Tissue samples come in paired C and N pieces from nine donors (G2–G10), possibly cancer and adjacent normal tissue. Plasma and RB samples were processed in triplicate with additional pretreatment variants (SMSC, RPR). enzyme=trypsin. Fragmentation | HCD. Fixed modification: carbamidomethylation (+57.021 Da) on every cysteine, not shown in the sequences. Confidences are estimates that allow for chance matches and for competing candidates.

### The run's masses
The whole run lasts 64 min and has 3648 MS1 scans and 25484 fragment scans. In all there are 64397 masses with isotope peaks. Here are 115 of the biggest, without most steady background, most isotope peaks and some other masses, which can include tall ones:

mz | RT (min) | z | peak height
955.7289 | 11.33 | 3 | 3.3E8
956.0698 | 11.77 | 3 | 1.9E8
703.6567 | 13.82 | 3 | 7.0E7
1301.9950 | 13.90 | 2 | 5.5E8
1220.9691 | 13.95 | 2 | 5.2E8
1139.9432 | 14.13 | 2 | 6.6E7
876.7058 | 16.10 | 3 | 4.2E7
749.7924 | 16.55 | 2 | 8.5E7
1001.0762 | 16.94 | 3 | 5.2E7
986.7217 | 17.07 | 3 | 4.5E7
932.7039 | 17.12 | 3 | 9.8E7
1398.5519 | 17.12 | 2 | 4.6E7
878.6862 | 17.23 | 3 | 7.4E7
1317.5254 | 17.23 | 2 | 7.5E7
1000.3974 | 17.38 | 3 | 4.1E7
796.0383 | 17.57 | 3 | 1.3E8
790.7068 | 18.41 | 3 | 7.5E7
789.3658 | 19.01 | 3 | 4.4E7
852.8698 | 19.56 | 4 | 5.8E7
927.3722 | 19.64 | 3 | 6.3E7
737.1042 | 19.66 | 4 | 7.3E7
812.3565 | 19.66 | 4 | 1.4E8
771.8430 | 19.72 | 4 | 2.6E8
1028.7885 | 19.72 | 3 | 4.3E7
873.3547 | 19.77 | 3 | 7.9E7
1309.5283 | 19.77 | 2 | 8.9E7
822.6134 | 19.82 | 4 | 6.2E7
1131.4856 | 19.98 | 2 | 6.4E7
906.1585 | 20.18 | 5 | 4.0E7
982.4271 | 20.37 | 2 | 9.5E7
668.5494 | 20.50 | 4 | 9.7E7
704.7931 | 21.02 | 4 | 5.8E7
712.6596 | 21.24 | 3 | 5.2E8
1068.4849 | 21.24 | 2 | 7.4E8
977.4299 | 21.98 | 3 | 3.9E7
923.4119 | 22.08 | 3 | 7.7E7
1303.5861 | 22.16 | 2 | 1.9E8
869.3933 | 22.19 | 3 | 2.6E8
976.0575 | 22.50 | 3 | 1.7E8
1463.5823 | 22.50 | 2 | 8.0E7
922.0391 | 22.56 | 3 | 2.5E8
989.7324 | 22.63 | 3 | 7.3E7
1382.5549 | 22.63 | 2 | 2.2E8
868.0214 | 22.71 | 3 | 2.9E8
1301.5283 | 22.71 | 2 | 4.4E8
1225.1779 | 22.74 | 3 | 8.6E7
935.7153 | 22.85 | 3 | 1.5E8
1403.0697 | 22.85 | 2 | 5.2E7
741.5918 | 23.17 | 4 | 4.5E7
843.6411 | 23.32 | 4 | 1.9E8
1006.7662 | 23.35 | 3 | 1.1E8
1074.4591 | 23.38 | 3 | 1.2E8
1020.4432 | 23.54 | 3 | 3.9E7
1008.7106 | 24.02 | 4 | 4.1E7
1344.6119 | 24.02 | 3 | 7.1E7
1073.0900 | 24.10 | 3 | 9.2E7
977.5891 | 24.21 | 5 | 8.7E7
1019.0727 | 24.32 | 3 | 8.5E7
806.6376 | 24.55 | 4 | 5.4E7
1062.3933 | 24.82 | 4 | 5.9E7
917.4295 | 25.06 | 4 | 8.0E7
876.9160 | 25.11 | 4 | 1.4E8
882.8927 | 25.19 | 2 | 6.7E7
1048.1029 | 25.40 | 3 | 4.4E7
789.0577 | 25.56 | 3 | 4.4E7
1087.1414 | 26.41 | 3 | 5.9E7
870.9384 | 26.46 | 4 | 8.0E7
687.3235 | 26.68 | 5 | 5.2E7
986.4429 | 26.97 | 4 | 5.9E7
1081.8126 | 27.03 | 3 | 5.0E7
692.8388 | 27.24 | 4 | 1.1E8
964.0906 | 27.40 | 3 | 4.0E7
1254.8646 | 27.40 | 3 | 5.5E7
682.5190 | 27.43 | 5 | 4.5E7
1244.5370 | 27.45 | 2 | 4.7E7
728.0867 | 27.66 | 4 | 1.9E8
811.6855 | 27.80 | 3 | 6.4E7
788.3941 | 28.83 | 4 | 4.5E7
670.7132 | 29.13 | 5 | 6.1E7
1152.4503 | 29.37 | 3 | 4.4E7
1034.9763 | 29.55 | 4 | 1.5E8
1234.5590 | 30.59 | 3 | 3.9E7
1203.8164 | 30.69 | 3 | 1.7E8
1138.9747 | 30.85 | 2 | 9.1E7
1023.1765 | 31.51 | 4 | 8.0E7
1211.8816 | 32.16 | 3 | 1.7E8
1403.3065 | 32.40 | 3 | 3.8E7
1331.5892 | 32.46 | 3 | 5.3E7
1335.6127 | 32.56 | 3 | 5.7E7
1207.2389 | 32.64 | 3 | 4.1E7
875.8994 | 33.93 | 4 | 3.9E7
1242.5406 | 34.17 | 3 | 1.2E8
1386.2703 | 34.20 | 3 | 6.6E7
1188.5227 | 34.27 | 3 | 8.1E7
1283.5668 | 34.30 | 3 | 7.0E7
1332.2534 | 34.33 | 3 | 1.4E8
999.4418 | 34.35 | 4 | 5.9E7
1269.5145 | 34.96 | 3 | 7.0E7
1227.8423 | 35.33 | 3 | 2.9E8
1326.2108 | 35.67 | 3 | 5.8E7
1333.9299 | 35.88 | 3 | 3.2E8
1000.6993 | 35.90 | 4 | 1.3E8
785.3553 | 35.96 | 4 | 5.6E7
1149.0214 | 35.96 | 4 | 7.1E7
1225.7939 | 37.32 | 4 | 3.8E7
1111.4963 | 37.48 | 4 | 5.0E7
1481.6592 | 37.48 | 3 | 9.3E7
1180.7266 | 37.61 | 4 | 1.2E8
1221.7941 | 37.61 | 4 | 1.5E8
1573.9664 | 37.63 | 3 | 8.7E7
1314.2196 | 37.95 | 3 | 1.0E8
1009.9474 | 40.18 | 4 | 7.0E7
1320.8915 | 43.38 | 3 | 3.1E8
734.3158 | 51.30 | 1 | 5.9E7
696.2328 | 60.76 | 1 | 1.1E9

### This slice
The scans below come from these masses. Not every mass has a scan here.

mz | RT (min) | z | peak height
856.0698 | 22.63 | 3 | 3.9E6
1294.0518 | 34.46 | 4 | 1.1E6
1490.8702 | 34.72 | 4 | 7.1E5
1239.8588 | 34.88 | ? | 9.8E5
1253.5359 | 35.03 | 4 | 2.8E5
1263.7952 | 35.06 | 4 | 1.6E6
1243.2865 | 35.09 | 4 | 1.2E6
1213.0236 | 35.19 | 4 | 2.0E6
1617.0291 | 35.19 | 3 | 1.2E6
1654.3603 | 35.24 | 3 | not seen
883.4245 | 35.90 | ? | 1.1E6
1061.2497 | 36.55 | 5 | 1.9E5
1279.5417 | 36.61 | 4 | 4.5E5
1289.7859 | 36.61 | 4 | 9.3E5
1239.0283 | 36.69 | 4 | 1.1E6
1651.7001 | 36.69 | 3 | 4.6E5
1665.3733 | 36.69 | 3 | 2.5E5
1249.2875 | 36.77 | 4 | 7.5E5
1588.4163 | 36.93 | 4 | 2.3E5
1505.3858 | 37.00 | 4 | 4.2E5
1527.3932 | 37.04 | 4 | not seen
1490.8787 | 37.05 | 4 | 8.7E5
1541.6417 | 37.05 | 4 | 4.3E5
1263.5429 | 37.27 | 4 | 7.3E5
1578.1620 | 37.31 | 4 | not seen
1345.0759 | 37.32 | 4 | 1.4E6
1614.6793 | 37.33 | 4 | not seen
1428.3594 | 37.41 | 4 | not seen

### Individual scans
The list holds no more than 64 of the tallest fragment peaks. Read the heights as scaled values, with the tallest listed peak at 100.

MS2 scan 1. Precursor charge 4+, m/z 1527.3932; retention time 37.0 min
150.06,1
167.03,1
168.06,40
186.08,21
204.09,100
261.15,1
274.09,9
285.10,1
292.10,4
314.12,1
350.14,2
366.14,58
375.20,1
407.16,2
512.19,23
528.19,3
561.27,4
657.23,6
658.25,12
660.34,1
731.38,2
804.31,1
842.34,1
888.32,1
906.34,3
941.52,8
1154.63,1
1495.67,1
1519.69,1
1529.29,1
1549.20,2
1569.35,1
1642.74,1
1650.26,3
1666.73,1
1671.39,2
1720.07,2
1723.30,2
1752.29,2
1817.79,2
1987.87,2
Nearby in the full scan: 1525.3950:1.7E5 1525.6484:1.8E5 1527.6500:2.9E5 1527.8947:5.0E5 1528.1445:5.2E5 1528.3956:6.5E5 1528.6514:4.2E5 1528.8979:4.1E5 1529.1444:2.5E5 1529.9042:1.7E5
Plausible peptides: no reliable match

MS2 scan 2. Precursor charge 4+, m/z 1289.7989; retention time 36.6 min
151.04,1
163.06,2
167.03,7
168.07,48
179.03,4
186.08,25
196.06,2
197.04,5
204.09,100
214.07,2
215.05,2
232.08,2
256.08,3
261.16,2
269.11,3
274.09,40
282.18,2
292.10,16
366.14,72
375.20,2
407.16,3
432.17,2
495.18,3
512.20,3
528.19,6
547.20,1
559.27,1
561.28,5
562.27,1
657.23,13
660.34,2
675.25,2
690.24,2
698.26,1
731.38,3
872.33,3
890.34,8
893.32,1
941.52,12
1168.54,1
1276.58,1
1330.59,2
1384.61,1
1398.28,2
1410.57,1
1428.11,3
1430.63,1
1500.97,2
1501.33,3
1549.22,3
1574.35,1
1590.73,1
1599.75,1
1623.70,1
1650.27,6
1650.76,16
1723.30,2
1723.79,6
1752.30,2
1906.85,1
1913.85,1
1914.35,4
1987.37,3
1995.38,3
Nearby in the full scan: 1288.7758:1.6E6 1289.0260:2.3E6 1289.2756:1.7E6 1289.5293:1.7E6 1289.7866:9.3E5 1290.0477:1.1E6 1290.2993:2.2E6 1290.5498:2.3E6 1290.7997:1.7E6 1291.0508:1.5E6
Plausible peptides:
1. MHYDQSQPPYYN[Glycan:HexNAc4Hex5Fuc1NeuAc1]VTAM[Oxidation]NVPIAVWNGGK	90%
Fragment ions: 261.16 -> y3; 375.20 -> y4; 561.28 -> y5; 660.34 -> y6; 731.38 -> y7; 941.52 -> y9; 269.11 -> b2; 432.17 -> b3; 547.20 -> b4; 675.25 -> b5; 890.34 -> b7; 1410.57 -> b11; 872.33 -> b7-H2O; 168.07 -> ox HexNAc-2H2O; 186.08 -> ox HexNAc-H2O; 204.09 -> ox HexNAc; 274.09 -> ox NeuAc-H2O; 292.10 -> ox NeuAc; 366.14 -> ox HexHexNAc; 512.20 -> ox HexHexNAcFuc; 528.19 -> ox Hex2HexNAc; 657.23 -> ox HexHexNAcNeuAc; 1650.27 -> Y1(2+); 1913.85 -> Y4(2+); 282.18 -> internal-PIA; 1650.76 -> Y1(2+) M+1; 1914.35 -> Y4(2+) M+1

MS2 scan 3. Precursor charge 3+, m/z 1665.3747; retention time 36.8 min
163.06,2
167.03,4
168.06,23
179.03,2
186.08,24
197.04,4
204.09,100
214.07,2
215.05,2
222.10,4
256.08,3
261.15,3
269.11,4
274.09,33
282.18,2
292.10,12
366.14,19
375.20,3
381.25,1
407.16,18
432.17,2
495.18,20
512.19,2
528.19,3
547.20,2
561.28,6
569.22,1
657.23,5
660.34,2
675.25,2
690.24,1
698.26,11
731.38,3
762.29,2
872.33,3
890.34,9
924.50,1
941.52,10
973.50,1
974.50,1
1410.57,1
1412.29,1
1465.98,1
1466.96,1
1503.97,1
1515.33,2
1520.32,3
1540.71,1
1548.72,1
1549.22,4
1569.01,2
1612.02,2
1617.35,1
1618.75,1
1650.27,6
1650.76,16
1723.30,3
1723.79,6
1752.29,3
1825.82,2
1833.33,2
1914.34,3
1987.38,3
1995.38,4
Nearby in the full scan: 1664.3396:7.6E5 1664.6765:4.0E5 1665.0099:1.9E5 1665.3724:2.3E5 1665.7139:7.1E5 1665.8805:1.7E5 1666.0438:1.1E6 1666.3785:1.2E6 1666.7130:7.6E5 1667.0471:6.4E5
Plausible peptides:
1. MHYDQSQPPYYN[Glycan:HexNAc4Hex4Fuc1NeuAc1]VTAM[Oxidation]NVPIAVWNGGK	90%
Fragment ions: 261.15 -> y3; 375.20 -> y4; 561.28 -> y5; 660.34 -> y6; 731.38 -> y7; 941.52 -> y9; 269.11 -> b2; 432.17 -> b3; 547.20 -> b4; 675.25 -> b5; 762.29 -> b6; 890.34 -> b7; 1410.57 -> b11; 924.50 -> y9-NH3; 872.33 -> b7-H2O; 168.06 -> ox HexNAc-2H2O; 186.08 -> ox HexNAc-H2O; 204.09 -> ox HexNAc; 274.09 -> ox NeuAc-H2O; 292.10 -> ox NeuAc; 366.14 -> ox HexHexNAc; 512.19 -> ox HexHexNAcFuc; 528.19 -> ox Hex2HexNAc; 657.23 -> ox HexHexNAcNeuAc; 1548.72 -> Y0(2+); 1650.27 -> Y1(2+); 282.18 -> internal-PIA; 381.25 -> internal-VPIA; 1549.22 -> Y0(2+) M+1; 1650.76 -> Y1(2+) M+1

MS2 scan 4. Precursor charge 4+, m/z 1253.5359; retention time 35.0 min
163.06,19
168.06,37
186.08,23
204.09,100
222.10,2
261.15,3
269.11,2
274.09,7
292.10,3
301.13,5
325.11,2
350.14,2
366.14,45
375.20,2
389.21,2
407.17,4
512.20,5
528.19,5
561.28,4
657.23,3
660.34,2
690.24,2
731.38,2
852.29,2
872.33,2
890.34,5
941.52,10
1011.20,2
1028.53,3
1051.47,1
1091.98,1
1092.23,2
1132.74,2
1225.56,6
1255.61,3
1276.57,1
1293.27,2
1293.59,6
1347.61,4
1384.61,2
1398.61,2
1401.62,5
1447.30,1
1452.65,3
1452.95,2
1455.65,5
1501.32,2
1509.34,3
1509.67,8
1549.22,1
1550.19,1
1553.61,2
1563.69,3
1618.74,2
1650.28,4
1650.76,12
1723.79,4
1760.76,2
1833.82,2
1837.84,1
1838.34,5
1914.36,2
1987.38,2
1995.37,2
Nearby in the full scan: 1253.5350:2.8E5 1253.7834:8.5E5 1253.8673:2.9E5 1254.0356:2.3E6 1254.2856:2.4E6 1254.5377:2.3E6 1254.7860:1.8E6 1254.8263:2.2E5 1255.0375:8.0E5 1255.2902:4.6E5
Plausible peptides: no reliable match

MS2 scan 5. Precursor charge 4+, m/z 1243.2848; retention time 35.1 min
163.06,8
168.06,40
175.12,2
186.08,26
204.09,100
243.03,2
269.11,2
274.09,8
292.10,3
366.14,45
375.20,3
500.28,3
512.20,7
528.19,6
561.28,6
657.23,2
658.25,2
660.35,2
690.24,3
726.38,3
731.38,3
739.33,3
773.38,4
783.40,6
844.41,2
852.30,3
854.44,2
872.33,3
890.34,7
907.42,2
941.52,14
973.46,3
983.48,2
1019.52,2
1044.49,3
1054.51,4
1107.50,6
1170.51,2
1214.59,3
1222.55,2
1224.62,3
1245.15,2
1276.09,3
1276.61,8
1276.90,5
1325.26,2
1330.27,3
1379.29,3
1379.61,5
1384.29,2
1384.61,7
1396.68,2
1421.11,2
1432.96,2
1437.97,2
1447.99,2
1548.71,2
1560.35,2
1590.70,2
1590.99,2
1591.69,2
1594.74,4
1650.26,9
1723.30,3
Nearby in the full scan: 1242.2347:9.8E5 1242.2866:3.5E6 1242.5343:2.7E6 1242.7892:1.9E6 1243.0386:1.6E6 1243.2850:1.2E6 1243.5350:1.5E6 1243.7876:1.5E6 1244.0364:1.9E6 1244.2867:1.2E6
Plausible peptides:
1. MHYDQSQPPYYNVTAM[Oxidation]NVPIAVWNGGK carrying about 1874 Da of N-glycan of unsettled composition	90%
Fragment ions: 375.20 -> y4; 561.28 -> y5; 660.35 -> y6; 731.38 -> y7; 941.52 -> y9; 269.11 -> b2; 890.34 -> b7; 872.33 -> b7-H2O; 168.06 -> ox HexNAc-2H2O; 186.08 -> ox HexNAc-H2O; 204.09 -> ox HexNAc; 366.14 -> ox HexHexNAc; 512.20 -> ox HexHexNAcFuc; 528.19 -> ox Hex2HexNAc; 1548.71 -> Y0(2+); 1650.26 -> Y1(2+); 1723.30 -> Y1+Fuc(2+)

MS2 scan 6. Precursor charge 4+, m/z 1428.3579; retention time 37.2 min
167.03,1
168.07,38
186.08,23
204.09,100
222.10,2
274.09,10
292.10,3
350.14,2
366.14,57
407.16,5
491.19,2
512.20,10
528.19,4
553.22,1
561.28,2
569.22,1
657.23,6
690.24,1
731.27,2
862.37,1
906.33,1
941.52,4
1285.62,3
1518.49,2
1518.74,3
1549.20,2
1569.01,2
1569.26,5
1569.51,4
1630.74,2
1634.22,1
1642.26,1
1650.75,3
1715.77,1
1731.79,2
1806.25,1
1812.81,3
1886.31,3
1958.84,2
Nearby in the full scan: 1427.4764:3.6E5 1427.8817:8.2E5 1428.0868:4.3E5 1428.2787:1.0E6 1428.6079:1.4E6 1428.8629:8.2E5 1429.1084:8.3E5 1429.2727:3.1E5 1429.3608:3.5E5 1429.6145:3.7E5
Plausible peptides: not identified

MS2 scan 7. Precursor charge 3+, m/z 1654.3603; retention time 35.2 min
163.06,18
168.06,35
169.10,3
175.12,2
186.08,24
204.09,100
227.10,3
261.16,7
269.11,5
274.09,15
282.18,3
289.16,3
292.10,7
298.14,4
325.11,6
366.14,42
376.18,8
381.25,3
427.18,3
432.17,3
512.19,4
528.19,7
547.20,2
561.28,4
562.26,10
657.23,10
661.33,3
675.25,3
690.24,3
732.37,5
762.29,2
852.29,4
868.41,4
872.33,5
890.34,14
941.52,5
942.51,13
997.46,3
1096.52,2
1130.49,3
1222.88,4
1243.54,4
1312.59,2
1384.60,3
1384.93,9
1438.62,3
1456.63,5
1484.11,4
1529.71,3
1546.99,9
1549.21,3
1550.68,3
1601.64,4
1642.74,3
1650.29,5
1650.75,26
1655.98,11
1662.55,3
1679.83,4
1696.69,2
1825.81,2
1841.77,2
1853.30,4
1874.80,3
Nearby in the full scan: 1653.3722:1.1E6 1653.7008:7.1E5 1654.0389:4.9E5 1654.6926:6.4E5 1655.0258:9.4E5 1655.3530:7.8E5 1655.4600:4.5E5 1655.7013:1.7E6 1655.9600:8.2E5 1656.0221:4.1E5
Plausible peptides: unknown

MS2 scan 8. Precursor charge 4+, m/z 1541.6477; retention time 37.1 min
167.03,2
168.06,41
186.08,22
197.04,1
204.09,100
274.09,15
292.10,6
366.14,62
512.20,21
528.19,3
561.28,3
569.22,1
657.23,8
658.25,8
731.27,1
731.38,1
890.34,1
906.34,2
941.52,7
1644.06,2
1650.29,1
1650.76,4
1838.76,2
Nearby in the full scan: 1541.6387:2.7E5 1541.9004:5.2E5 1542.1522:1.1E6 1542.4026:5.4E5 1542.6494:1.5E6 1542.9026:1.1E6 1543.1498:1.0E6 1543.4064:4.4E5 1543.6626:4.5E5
Plausible peptides: unassigned

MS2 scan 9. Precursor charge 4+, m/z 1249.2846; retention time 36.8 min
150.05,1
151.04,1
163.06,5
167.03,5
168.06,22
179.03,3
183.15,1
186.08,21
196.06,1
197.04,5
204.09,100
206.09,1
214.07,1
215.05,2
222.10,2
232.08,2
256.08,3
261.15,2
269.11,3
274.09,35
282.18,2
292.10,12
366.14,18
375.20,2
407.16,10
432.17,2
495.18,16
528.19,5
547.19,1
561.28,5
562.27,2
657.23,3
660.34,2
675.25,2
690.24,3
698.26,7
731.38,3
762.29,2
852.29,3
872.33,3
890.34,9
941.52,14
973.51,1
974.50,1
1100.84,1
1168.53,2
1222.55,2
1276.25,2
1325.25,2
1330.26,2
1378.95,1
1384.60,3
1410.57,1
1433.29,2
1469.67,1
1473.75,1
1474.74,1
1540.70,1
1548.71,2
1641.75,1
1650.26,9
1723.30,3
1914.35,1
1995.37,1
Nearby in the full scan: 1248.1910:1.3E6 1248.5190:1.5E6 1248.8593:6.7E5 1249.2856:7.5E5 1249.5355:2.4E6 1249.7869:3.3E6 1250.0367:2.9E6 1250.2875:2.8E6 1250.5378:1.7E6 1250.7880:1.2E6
Plausible peptides:
1. MHYDQSQPPYYN[Glycan:HexNAc4Hex4Fuc1NeuAc1]VTAM[Oxidation]NVPIAVWNGGK	90%
Fragment ions: 261.15 -> y3; 375.20 -> y4; 561.28 -> y5; 660.34 -> y6; 731.38 -> y7; 941.52 -> y9; 1473.75 -> y14; 269.11 -> b2; 432.17 -> b3; 547.19 -> b4; 675.25 -> b5; 762.29 -> b6; 890.34 -> b7; 1410.57 -> b11; 872.33 -> b7-H2O; 168.06 -> ox HexNAc-2H2O; 186.08 -> ox HexNAc-H2O; 204.09 -> ox HexNAc; 274.09 -> ox NeuAc-H2O; 292.10 -> ox NeuAc; 366.14 -> ox HexHexNAc; 528.19 -> ox Hex2HexNAc; 657.23 -> ox HexHexNAcNeuAc; 1330.26 -> Y5(3+); 1548.71 -> Y0(2+); 1650.26 -> Y1(2+); 282.18 -> internal-PIA; 1474.74 -> y14 M+1

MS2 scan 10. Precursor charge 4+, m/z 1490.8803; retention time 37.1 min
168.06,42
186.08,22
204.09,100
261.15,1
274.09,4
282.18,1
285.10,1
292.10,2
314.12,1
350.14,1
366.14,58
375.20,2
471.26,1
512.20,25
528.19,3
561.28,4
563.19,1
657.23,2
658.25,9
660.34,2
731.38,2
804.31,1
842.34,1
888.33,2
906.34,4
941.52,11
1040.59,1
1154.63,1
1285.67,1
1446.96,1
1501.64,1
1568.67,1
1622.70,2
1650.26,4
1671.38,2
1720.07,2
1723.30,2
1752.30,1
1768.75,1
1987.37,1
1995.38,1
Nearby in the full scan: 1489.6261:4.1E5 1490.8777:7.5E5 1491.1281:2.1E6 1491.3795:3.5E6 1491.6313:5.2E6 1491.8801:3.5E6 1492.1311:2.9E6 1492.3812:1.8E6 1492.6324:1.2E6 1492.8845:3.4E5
Plausible peptides:
1. M[Oxidation]HYDQSQPPYYNVTAMNVPIAVWNGGK with an N-glycan of about 2864 Da, composition not settled	90%
Fragment ions: 261.15 -> y3; 375.20 -> y4; 561.28 -> y5; 660.34 -> y6; 731.38 -> y7; 941.52 -> y9; 471.26 -> y9(2+); 1040.59 -> y10; 1154.63 -> y11; 1285.67 -> y12; 285.10 -> b2; 563.19 -> b4; 906.34 -> b7; 842.34 -> b7-CH4SO; 888.33 -> b7-H2O; 168.06 -> ox HexNAc-2H2O; 186.08 -> ox HexNAc-H2O; 204.09 -> ox HexNAc; 366.14 -> ox HexHexNAc; 512.20 -> ox HexHexNAcFuc; 528.19 -> ox Hex2HexNAc; 1650.26 -> Y1(2+); 1723.30 -> Y1+Fuc(2+); 282.18 -> internal-PIA

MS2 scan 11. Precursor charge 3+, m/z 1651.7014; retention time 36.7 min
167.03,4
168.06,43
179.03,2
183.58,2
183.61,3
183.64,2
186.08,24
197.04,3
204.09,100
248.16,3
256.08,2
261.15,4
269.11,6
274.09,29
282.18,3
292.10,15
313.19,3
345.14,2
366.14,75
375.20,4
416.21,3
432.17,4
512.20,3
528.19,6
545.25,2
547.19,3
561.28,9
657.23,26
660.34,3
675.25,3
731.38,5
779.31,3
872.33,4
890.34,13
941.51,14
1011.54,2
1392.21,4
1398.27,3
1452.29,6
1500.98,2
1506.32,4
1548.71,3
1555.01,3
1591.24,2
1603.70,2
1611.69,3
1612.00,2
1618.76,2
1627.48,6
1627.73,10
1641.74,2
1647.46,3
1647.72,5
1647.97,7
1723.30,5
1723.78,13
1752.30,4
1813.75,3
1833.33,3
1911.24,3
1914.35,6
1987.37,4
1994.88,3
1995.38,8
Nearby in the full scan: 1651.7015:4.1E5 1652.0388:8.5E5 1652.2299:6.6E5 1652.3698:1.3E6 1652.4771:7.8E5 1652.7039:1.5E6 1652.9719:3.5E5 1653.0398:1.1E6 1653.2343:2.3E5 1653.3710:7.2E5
Plausible peptides:
1. MHYDQSQPPYYN[Glycan:HexNAc3Hex5Fuc1NeuAc1]VTAM[Oxidation]NVPIAVWNGGK	90%
Fragment ions: 261.15 -> y3; 375.20 -> y4; 561.28 -> y5; 660.34 -> y6; 731.38 -> y7; 941.51 -> y9; 269.11 -> b2; 432.17 -> b3; 547.19 -> b4; 675.25 -> b5; 890.34 -> b7; 872.33 -> b7-H2O; 168.06 -> ox HexNAc-2H2O; 186.08 -> ox HexNAc-H2O; 204.09 -> ox HexNAc; 274.09 -> ox NeuAc-H2O; 292.10 -> ox NeuAc; 366.14 -> ox HexHexNAc; 512.20 -> ox HexHexNAcFuc; 528.19 -> ox Hex2HexNAc; 657.23 -> ox HexHexNAcNeuAc; 1548.71 -> Y0(2+); 1994.88 -> Y5(2+); 282.18 -> internal-PIA; 1995.38 -> Y5(2+) M+1

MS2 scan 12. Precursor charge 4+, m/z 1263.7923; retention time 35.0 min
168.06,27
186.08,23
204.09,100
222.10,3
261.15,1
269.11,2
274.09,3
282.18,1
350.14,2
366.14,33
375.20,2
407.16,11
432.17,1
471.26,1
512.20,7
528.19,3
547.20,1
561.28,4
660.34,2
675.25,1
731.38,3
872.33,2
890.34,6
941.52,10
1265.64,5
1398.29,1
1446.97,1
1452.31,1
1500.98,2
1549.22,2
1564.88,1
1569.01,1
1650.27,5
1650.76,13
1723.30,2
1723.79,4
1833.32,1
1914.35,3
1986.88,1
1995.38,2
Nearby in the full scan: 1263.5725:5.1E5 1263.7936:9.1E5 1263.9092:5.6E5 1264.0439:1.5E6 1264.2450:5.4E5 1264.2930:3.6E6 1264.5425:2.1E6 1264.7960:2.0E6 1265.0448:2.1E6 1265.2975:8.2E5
Plausible peptides: not identified

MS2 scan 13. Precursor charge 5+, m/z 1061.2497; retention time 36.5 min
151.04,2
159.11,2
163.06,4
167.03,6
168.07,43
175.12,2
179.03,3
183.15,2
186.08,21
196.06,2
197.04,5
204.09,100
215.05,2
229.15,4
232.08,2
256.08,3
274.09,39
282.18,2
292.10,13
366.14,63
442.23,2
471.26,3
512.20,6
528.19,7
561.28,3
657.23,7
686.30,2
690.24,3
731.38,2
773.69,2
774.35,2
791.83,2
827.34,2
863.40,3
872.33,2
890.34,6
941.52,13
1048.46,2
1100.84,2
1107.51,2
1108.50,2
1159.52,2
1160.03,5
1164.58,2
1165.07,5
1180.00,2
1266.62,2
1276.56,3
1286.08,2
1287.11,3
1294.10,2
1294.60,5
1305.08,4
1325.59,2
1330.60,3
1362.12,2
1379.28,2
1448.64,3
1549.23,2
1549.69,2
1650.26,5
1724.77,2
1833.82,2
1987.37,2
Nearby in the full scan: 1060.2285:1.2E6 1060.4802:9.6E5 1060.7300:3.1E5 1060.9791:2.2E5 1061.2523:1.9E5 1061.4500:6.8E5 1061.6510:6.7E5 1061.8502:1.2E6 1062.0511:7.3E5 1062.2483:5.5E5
Plausible peptides: none found

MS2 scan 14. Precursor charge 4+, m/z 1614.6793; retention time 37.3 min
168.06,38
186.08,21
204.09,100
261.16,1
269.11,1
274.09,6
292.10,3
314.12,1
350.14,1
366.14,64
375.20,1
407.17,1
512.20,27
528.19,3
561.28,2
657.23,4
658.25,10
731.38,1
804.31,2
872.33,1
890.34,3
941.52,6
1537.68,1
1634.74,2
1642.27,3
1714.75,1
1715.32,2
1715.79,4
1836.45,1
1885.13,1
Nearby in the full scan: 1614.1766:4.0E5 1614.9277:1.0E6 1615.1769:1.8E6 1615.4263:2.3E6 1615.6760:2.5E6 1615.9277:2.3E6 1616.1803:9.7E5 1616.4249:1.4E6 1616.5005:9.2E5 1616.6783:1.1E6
Plausible peptides: unassigned

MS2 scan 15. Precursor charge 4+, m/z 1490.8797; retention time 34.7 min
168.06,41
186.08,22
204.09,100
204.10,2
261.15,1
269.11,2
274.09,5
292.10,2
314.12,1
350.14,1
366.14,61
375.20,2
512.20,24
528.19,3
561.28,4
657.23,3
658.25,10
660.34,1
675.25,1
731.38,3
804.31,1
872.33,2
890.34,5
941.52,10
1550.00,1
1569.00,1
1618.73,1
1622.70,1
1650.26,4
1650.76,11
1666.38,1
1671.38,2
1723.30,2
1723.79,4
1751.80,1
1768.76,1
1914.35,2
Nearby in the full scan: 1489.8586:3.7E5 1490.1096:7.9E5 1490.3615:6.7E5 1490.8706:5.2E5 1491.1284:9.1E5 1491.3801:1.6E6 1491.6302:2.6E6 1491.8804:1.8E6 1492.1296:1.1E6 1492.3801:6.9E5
Plausible peptides:
1. MHYDQSQPPYYNVTAM[Oxidation]NVPIAVWNGGK carrying about 2864 Da of N-glycan of unsettled composition	90%
Fragment ions: 261.15 -> y3; 375.20 -> y4; 561.28 -> y5; 660.34 -> y6; 731.38 -> y7; 941.52 -> y9; 269.11 -> b2; 675.25 -> b5; 890.34 -> b7; 872.33 -> b7-H2O; 168.06 -> ox HexNAc-2H2O; 186.08 -> ox HexNAc-H2O; 204.09 -> ox HexNAc; 366.14 -> ox HexHexNAc; 512.20 -> ox HexHexNAcFuc; 528.19 -> ox Hex2HexNAc; 1650.26 -> Y1(2+); 1751.80 -> Y2(2+); 1650.76 -> Y1(2+) M+1

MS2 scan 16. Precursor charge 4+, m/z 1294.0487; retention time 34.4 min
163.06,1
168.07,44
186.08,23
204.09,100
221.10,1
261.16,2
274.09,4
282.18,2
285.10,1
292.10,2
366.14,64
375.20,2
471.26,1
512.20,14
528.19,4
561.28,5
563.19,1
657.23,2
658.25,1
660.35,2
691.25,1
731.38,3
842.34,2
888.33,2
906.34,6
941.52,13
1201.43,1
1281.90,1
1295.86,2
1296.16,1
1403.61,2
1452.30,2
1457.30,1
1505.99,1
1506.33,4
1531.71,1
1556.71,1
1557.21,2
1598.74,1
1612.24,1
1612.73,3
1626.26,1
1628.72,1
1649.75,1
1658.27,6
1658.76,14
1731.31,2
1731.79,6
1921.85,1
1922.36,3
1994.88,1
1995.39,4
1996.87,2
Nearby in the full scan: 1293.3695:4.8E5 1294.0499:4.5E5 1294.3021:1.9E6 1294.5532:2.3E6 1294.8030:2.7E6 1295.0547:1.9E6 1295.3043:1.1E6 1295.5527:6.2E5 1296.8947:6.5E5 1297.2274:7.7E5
Plausible peptides: unassigned

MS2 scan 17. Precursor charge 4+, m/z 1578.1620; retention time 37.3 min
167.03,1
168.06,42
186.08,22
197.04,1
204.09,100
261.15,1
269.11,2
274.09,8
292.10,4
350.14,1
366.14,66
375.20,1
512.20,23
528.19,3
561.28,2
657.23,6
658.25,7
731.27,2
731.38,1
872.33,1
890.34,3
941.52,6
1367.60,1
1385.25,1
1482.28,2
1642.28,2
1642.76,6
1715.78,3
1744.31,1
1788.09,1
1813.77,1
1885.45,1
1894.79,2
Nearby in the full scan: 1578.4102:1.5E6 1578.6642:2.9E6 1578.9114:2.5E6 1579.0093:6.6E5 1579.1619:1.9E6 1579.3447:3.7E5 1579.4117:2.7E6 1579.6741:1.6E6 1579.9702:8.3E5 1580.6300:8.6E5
Plausible peptides: no peptide assigned

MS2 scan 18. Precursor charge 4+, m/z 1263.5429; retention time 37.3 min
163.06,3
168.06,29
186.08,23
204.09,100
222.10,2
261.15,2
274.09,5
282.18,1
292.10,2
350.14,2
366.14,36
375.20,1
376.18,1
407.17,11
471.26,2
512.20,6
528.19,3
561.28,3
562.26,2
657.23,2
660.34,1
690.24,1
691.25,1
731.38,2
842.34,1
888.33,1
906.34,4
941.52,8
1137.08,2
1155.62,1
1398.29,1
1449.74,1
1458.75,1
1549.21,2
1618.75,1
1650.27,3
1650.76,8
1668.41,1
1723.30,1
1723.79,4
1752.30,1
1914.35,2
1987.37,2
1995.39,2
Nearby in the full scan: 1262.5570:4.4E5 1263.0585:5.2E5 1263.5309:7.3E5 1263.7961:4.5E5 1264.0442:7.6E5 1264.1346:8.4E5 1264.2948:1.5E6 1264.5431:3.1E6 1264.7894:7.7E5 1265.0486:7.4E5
Plausible peptides: no reliable match

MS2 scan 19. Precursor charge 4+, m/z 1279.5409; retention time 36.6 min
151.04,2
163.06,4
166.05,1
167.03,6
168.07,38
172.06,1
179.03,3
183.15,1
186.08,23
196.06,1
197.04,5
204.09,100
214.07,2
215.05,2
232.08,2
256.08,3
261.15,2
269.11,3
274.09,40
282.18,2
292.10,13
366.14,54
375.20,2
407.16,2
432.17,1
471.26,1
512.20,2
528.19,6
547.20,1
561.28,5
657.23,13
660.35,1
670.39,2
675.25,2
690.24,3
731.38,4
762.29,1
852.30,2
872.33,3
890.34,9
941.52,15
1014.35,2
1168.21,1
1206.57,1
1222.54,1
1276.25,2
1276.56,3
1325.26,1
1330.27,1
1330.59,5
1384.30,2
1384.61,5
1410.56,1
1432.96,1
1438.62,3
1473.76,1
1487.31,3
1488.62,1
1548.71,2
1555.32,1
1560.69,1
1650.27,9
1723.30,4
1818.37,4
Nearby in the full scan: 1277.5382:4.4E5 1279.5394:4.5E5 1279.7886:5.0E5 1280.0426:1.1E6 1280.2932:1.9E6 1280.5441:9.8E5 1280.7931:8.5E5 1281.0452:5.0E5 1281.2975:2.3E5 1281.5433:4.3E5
Plausible peptides:
1. MHYDQSQPPYYN[Glycan:HexNAc3Hex6Fuc1NeuAc1]VTAM[Oxidation]NVPIAVWNGGK	90%
Fragment ions: 261.15 -> y3; 375.20 -> y4; 561.28 -> y5; 660.35 -> y6; 731.38 -> y7; 941.52 -> y9; 471.26 -> y9(2+); 1473.76 -> y14; 269.11 -> b2; 432.17 -> b3; 547.20 -> b4; 675.25 -> b5; 762.29 -> b6; 890.34 -> b7; 1410.56 -> b11; 872.33 -> b7-H2O; 168.07 -> ox HexNAc-2H2O; 186.08 -> ox HexNAc-H2O; 204.09 -> ox HexNAc; 274.09 -> ox NeuAc-H2O; 292.10 -> ox NeuAc; 366.14 -> ox HexHexNAc; 512.20 -> ox HexHexNAcFuc; 528.19 -> ox Hex2HexNAc; 657.23 -> ox HexHexNAcNeuAc; 1168.21 -> Y2(3+); 1548.71 -> Y0(2+); 1650.27 -> Y1(2+); 1723.30 -> Y1+Fuc(2+); 282.18 -> internal-PIA

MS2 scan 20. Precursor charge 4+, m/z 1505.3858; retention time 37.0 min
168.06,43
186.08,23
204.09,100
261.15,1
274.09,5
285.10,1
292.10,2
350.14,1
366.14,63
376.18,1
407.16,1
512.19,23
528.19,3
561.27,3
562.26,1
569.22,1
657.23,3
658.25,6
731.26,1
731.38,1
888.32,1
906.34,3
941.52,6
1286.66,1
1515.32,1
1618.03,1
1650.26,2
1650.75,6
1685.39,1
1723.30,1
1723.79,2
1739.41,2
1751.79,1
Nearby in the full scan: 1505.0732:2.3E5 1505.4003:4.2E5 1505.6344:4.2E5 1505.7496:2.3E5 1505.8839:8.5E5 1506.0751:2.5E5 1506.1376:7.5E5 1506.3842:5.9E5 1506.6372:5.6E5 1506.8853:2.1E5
Plausible peptides:
1. M[Oxidation]HYDQSQPPYYNVTAMNVPIAVWNGGK with an N-glycan of about 2920 Da, composition not settled, taking the precursor as the M+2 isotope peak	90%
Fragment ions: 261.15 -> y3; 561.27 -> y5; 731.38 -> y7; 941.52 -> y9; 285.10 -> b2; 906.34 -> b7; 888.32 -> b7-H2O; 168.06 -> ox HexNAc-2H2O; 186.08 -> ox HexNAc-H2O; 204.09 -> ox HexNAc; 274.09 -> ox NeuAc-H2O; 292.10 -> ox NeuAc; 366.14 -> ox HexHexNAc; 512.19 -> ox HexHexNAcFuc; 528.19 -> ox Hex2HexNAc; 657.23 -> ox HexHexNAcNeuAc; 1650.26 -> Y1(2+); 1751.79 -> Y2(2+); 1650.75 -> Y1(2+) M+1

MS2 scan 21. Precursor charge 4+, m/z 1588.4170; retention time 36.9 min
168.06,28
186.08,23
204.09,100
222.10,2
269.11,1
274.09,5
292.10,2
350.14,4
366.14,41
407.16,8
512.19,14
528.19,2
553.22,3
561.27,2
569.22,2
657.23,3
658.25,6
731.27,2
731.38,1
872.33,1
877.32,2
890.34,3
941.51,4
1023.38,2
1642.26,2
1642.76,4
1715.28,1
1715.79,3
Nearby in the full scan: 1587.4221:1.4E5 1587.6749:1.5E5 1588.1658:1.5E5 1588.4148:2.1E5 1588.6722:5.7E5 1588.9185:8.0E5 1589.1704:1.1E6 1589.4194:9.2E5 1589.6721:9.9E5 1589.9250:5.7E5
Plausible peptides: unassigned

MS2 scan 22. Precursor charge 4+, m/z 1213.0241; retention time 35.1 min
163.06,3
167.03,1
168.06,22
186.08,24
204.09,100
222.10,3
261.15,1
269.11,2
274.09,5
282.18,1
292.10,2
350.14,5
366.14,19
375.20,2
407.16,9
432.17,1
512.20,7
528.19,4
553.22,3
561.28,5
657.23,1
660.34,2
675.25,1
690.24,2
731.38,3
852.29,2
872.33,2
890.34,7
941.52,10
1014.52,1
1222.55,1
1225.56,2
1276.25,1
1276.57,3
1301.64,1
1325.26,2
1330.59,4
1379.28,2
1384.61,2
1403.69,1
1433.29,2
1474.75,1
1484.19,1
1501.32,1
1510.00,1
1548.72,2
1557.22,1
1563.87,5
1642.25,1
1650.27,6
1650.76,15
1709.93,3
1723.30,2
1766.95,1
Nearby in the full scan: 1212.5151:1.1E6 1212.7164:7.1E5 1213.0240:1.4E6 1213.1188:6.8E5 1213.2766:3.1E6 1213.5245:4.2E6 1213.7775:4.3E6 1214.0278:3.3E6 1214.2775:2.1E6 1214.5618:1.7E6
Plausible peptides:
1. MHYDQSQPPYYNVTAM[Oxidation]NVPIAVWNGGK, glycosylated (about 1753 Da of glycan, composition uncertain)	90%
Fragment ions: 261.15 -> y3; 375.20 -> y4; 561.28 -> y5; 660.34 -> y6; 731.38 -> y7; 941.52 -> y9; 269.11 -> b2; 432.17 -> b3; 675.25 -> b5; 890.34 -> b7; 872.33 -> b7-H2O; 168.06 -> ox HexNAc-2H2O; 186.08 -> ox HexNAc-H2O; 204.09 -> ox HexNAc; 366.14 -> ox HexHexNAc; 512.20 -> ox HexHexNAcFuc; 528.19 -> ox Hex2HexNAc; 1548.72 -> Y0(2+); 1650.27 -> Y1(2+); 282.18 -> internal-PIA; 1650.76 -> Y1(2+) M+1

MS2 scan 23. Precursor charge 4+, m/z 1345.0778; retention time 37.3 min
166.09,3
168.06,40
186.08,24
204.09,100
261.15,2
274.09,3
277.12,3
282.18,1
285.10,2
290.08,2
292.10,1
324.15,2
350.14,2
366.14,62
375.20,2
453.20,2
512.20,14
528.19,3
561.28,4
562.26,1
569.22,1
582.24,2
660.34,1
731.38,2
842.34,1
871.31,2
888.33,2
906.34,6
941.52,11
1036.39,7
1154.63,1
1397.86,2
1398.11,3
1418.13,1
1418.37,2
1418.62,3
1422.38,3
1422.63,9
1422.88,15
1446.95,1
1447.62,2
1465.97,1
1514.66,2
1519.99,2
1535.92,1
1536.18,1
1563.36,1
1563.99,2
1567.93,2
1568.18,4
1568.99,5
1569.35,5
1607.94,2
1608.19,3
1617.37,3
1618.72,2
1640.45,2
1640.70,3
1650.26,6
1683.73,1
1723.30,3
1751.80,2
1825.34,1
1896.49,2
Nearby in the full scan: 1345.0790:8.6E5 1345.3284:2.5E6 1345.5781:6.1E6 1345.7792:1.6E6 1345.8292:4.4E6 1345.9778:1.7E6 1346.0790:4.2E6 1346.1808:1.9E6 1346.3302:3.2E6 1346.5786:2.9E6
Plausible peptides:
1. M[Oxidation]HYDQSQPPYYNVTAMNVPIAVWNGGK with an N-glycan of about 2280 Da, composition not settled, taking the precursor as the M+1 isotope peak	90%
Fragment ions: 261.15 -> y3; 375.20 -> y4; 561.28 -> y5; 660.34 -> y6; 731.38 -> y7; 941.52 -> y9; 1154.63 -> y11; 285.10 -> b2; 906.34 -> b7; 842.34 -> b7-CH4SO; 888.33 -> b7-H2O; 168.06 -> ox HexNAc-2H2O; 186.08 -> ox HexNAc-H2O; 204.09 -> ox HexNAc; 366.14 -> ox HexHexNAc; 512.20 -> ox HexHexNAcFuc; 528.19 -> ox Hex2HexNAc; 1650.26 -> Y1(2+); 1723.30 -> Y1+Fuc(2+); 1751.80 -> Y2(2+); 282.18 -> internal-PIA

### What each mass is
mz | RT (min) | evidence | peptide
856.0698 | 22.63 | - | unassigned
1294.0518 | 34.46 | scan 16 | unassigned
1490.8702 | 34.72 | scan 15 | MHYDQSQPPYYNVTAM[Oxidation]NVPIAVWNGGK, glycosylated (about 2864 Da of glycan, composition uncertain)
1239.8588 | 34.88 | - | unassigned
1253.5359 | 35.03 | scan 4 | unassigned
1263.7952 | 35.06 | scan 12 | unassigned
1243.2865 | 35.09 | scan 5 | MHYDQSQPPYYNVTAM[Oxidation]NVPIAVWNGGK with an N-glycan of about 1874 Da, composition not settled
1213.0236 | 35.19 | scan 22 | MHYDQSQPPYYNVTAM[Oxidation]NVPIAVWNGGK plus an N-glycan near 1753 Da; its composition is open
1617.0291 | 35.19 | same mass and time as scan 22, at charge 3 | MHYDQSQPPYYNVTAM[Oxidation]NVPIAVWNGGK carrying about 1753 Da of N-glycan of unsettled composition
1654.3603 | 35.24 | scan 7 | unassigned
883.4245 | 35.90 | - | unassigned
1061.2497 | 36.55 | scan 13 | unassigned
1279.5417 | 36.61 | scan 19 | MHYDQSQPPYYN[Glycan:HexNAc3Hex6Fuc1NeuAc1]VTAM[Oxidation]NVPIAVWNGGK
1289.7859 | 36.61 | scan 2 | MHYDQSQPPYYN[Glycan:HexNAc4Hex5Fuc1NeuAc1]VTAM[Oxidation]NVPIAVWNGGK
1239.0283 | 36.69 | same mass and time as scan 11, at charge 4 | MHYDQSQPPYYN[Glycan:HexNAc3Hex5Fuc1NeuAc1]VTAM[Oxidation]NVPIAVWNGGK
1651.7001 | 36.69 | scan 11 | MHYDQSQPPYYN[Glycan:HexNAc3Hex5Fuc1NeuAc1]VTAM[Oxidation]NVPIAVWNGGK
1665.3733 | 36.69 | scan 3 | MHYDQSQPPYYN[Glycan:HexNAc4Hex4Fuc1NeuAc1]VTAM[Oxidation]NVPIAVWNGGK
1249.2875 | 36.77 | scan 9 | MHYDQSQPPYYN[Glycan:HexNAc4Hex4Fuc1NeuAc1]VTAM[Oxidation]NVPIAVWNGGK
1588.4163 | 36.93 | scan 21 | unassigned
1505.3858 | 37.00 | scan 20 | M[Oxidation]HYDQSQPPYYNVTAMNVPIAVWNGGK, glycosylated (about 2920 Da of glycan, composition uncertain), taking the precursor as the M+2 isotope peak
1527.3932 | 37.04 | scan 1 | unassigned
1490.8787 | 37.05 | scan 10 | M[Oxidation]HYDQSQPPYYNVTAMNVPIAVWNGGK plus an N-glycan near 2864 Da; its composition is open
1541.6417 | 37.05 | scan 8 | unassigned
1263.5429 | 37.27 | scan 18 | unassigned
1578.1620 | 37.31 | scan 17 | unassigned
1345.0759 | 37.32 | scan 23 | M[Oxidation]HYDQSQPPYYNVTAMNVPIAVWNGGK with an N-glycan of about 2280 Da, composition not settled, taking the precursor as the M+1 isotope peak
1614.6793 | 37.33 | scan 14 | unassigned
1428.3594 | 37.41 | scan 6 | unassigned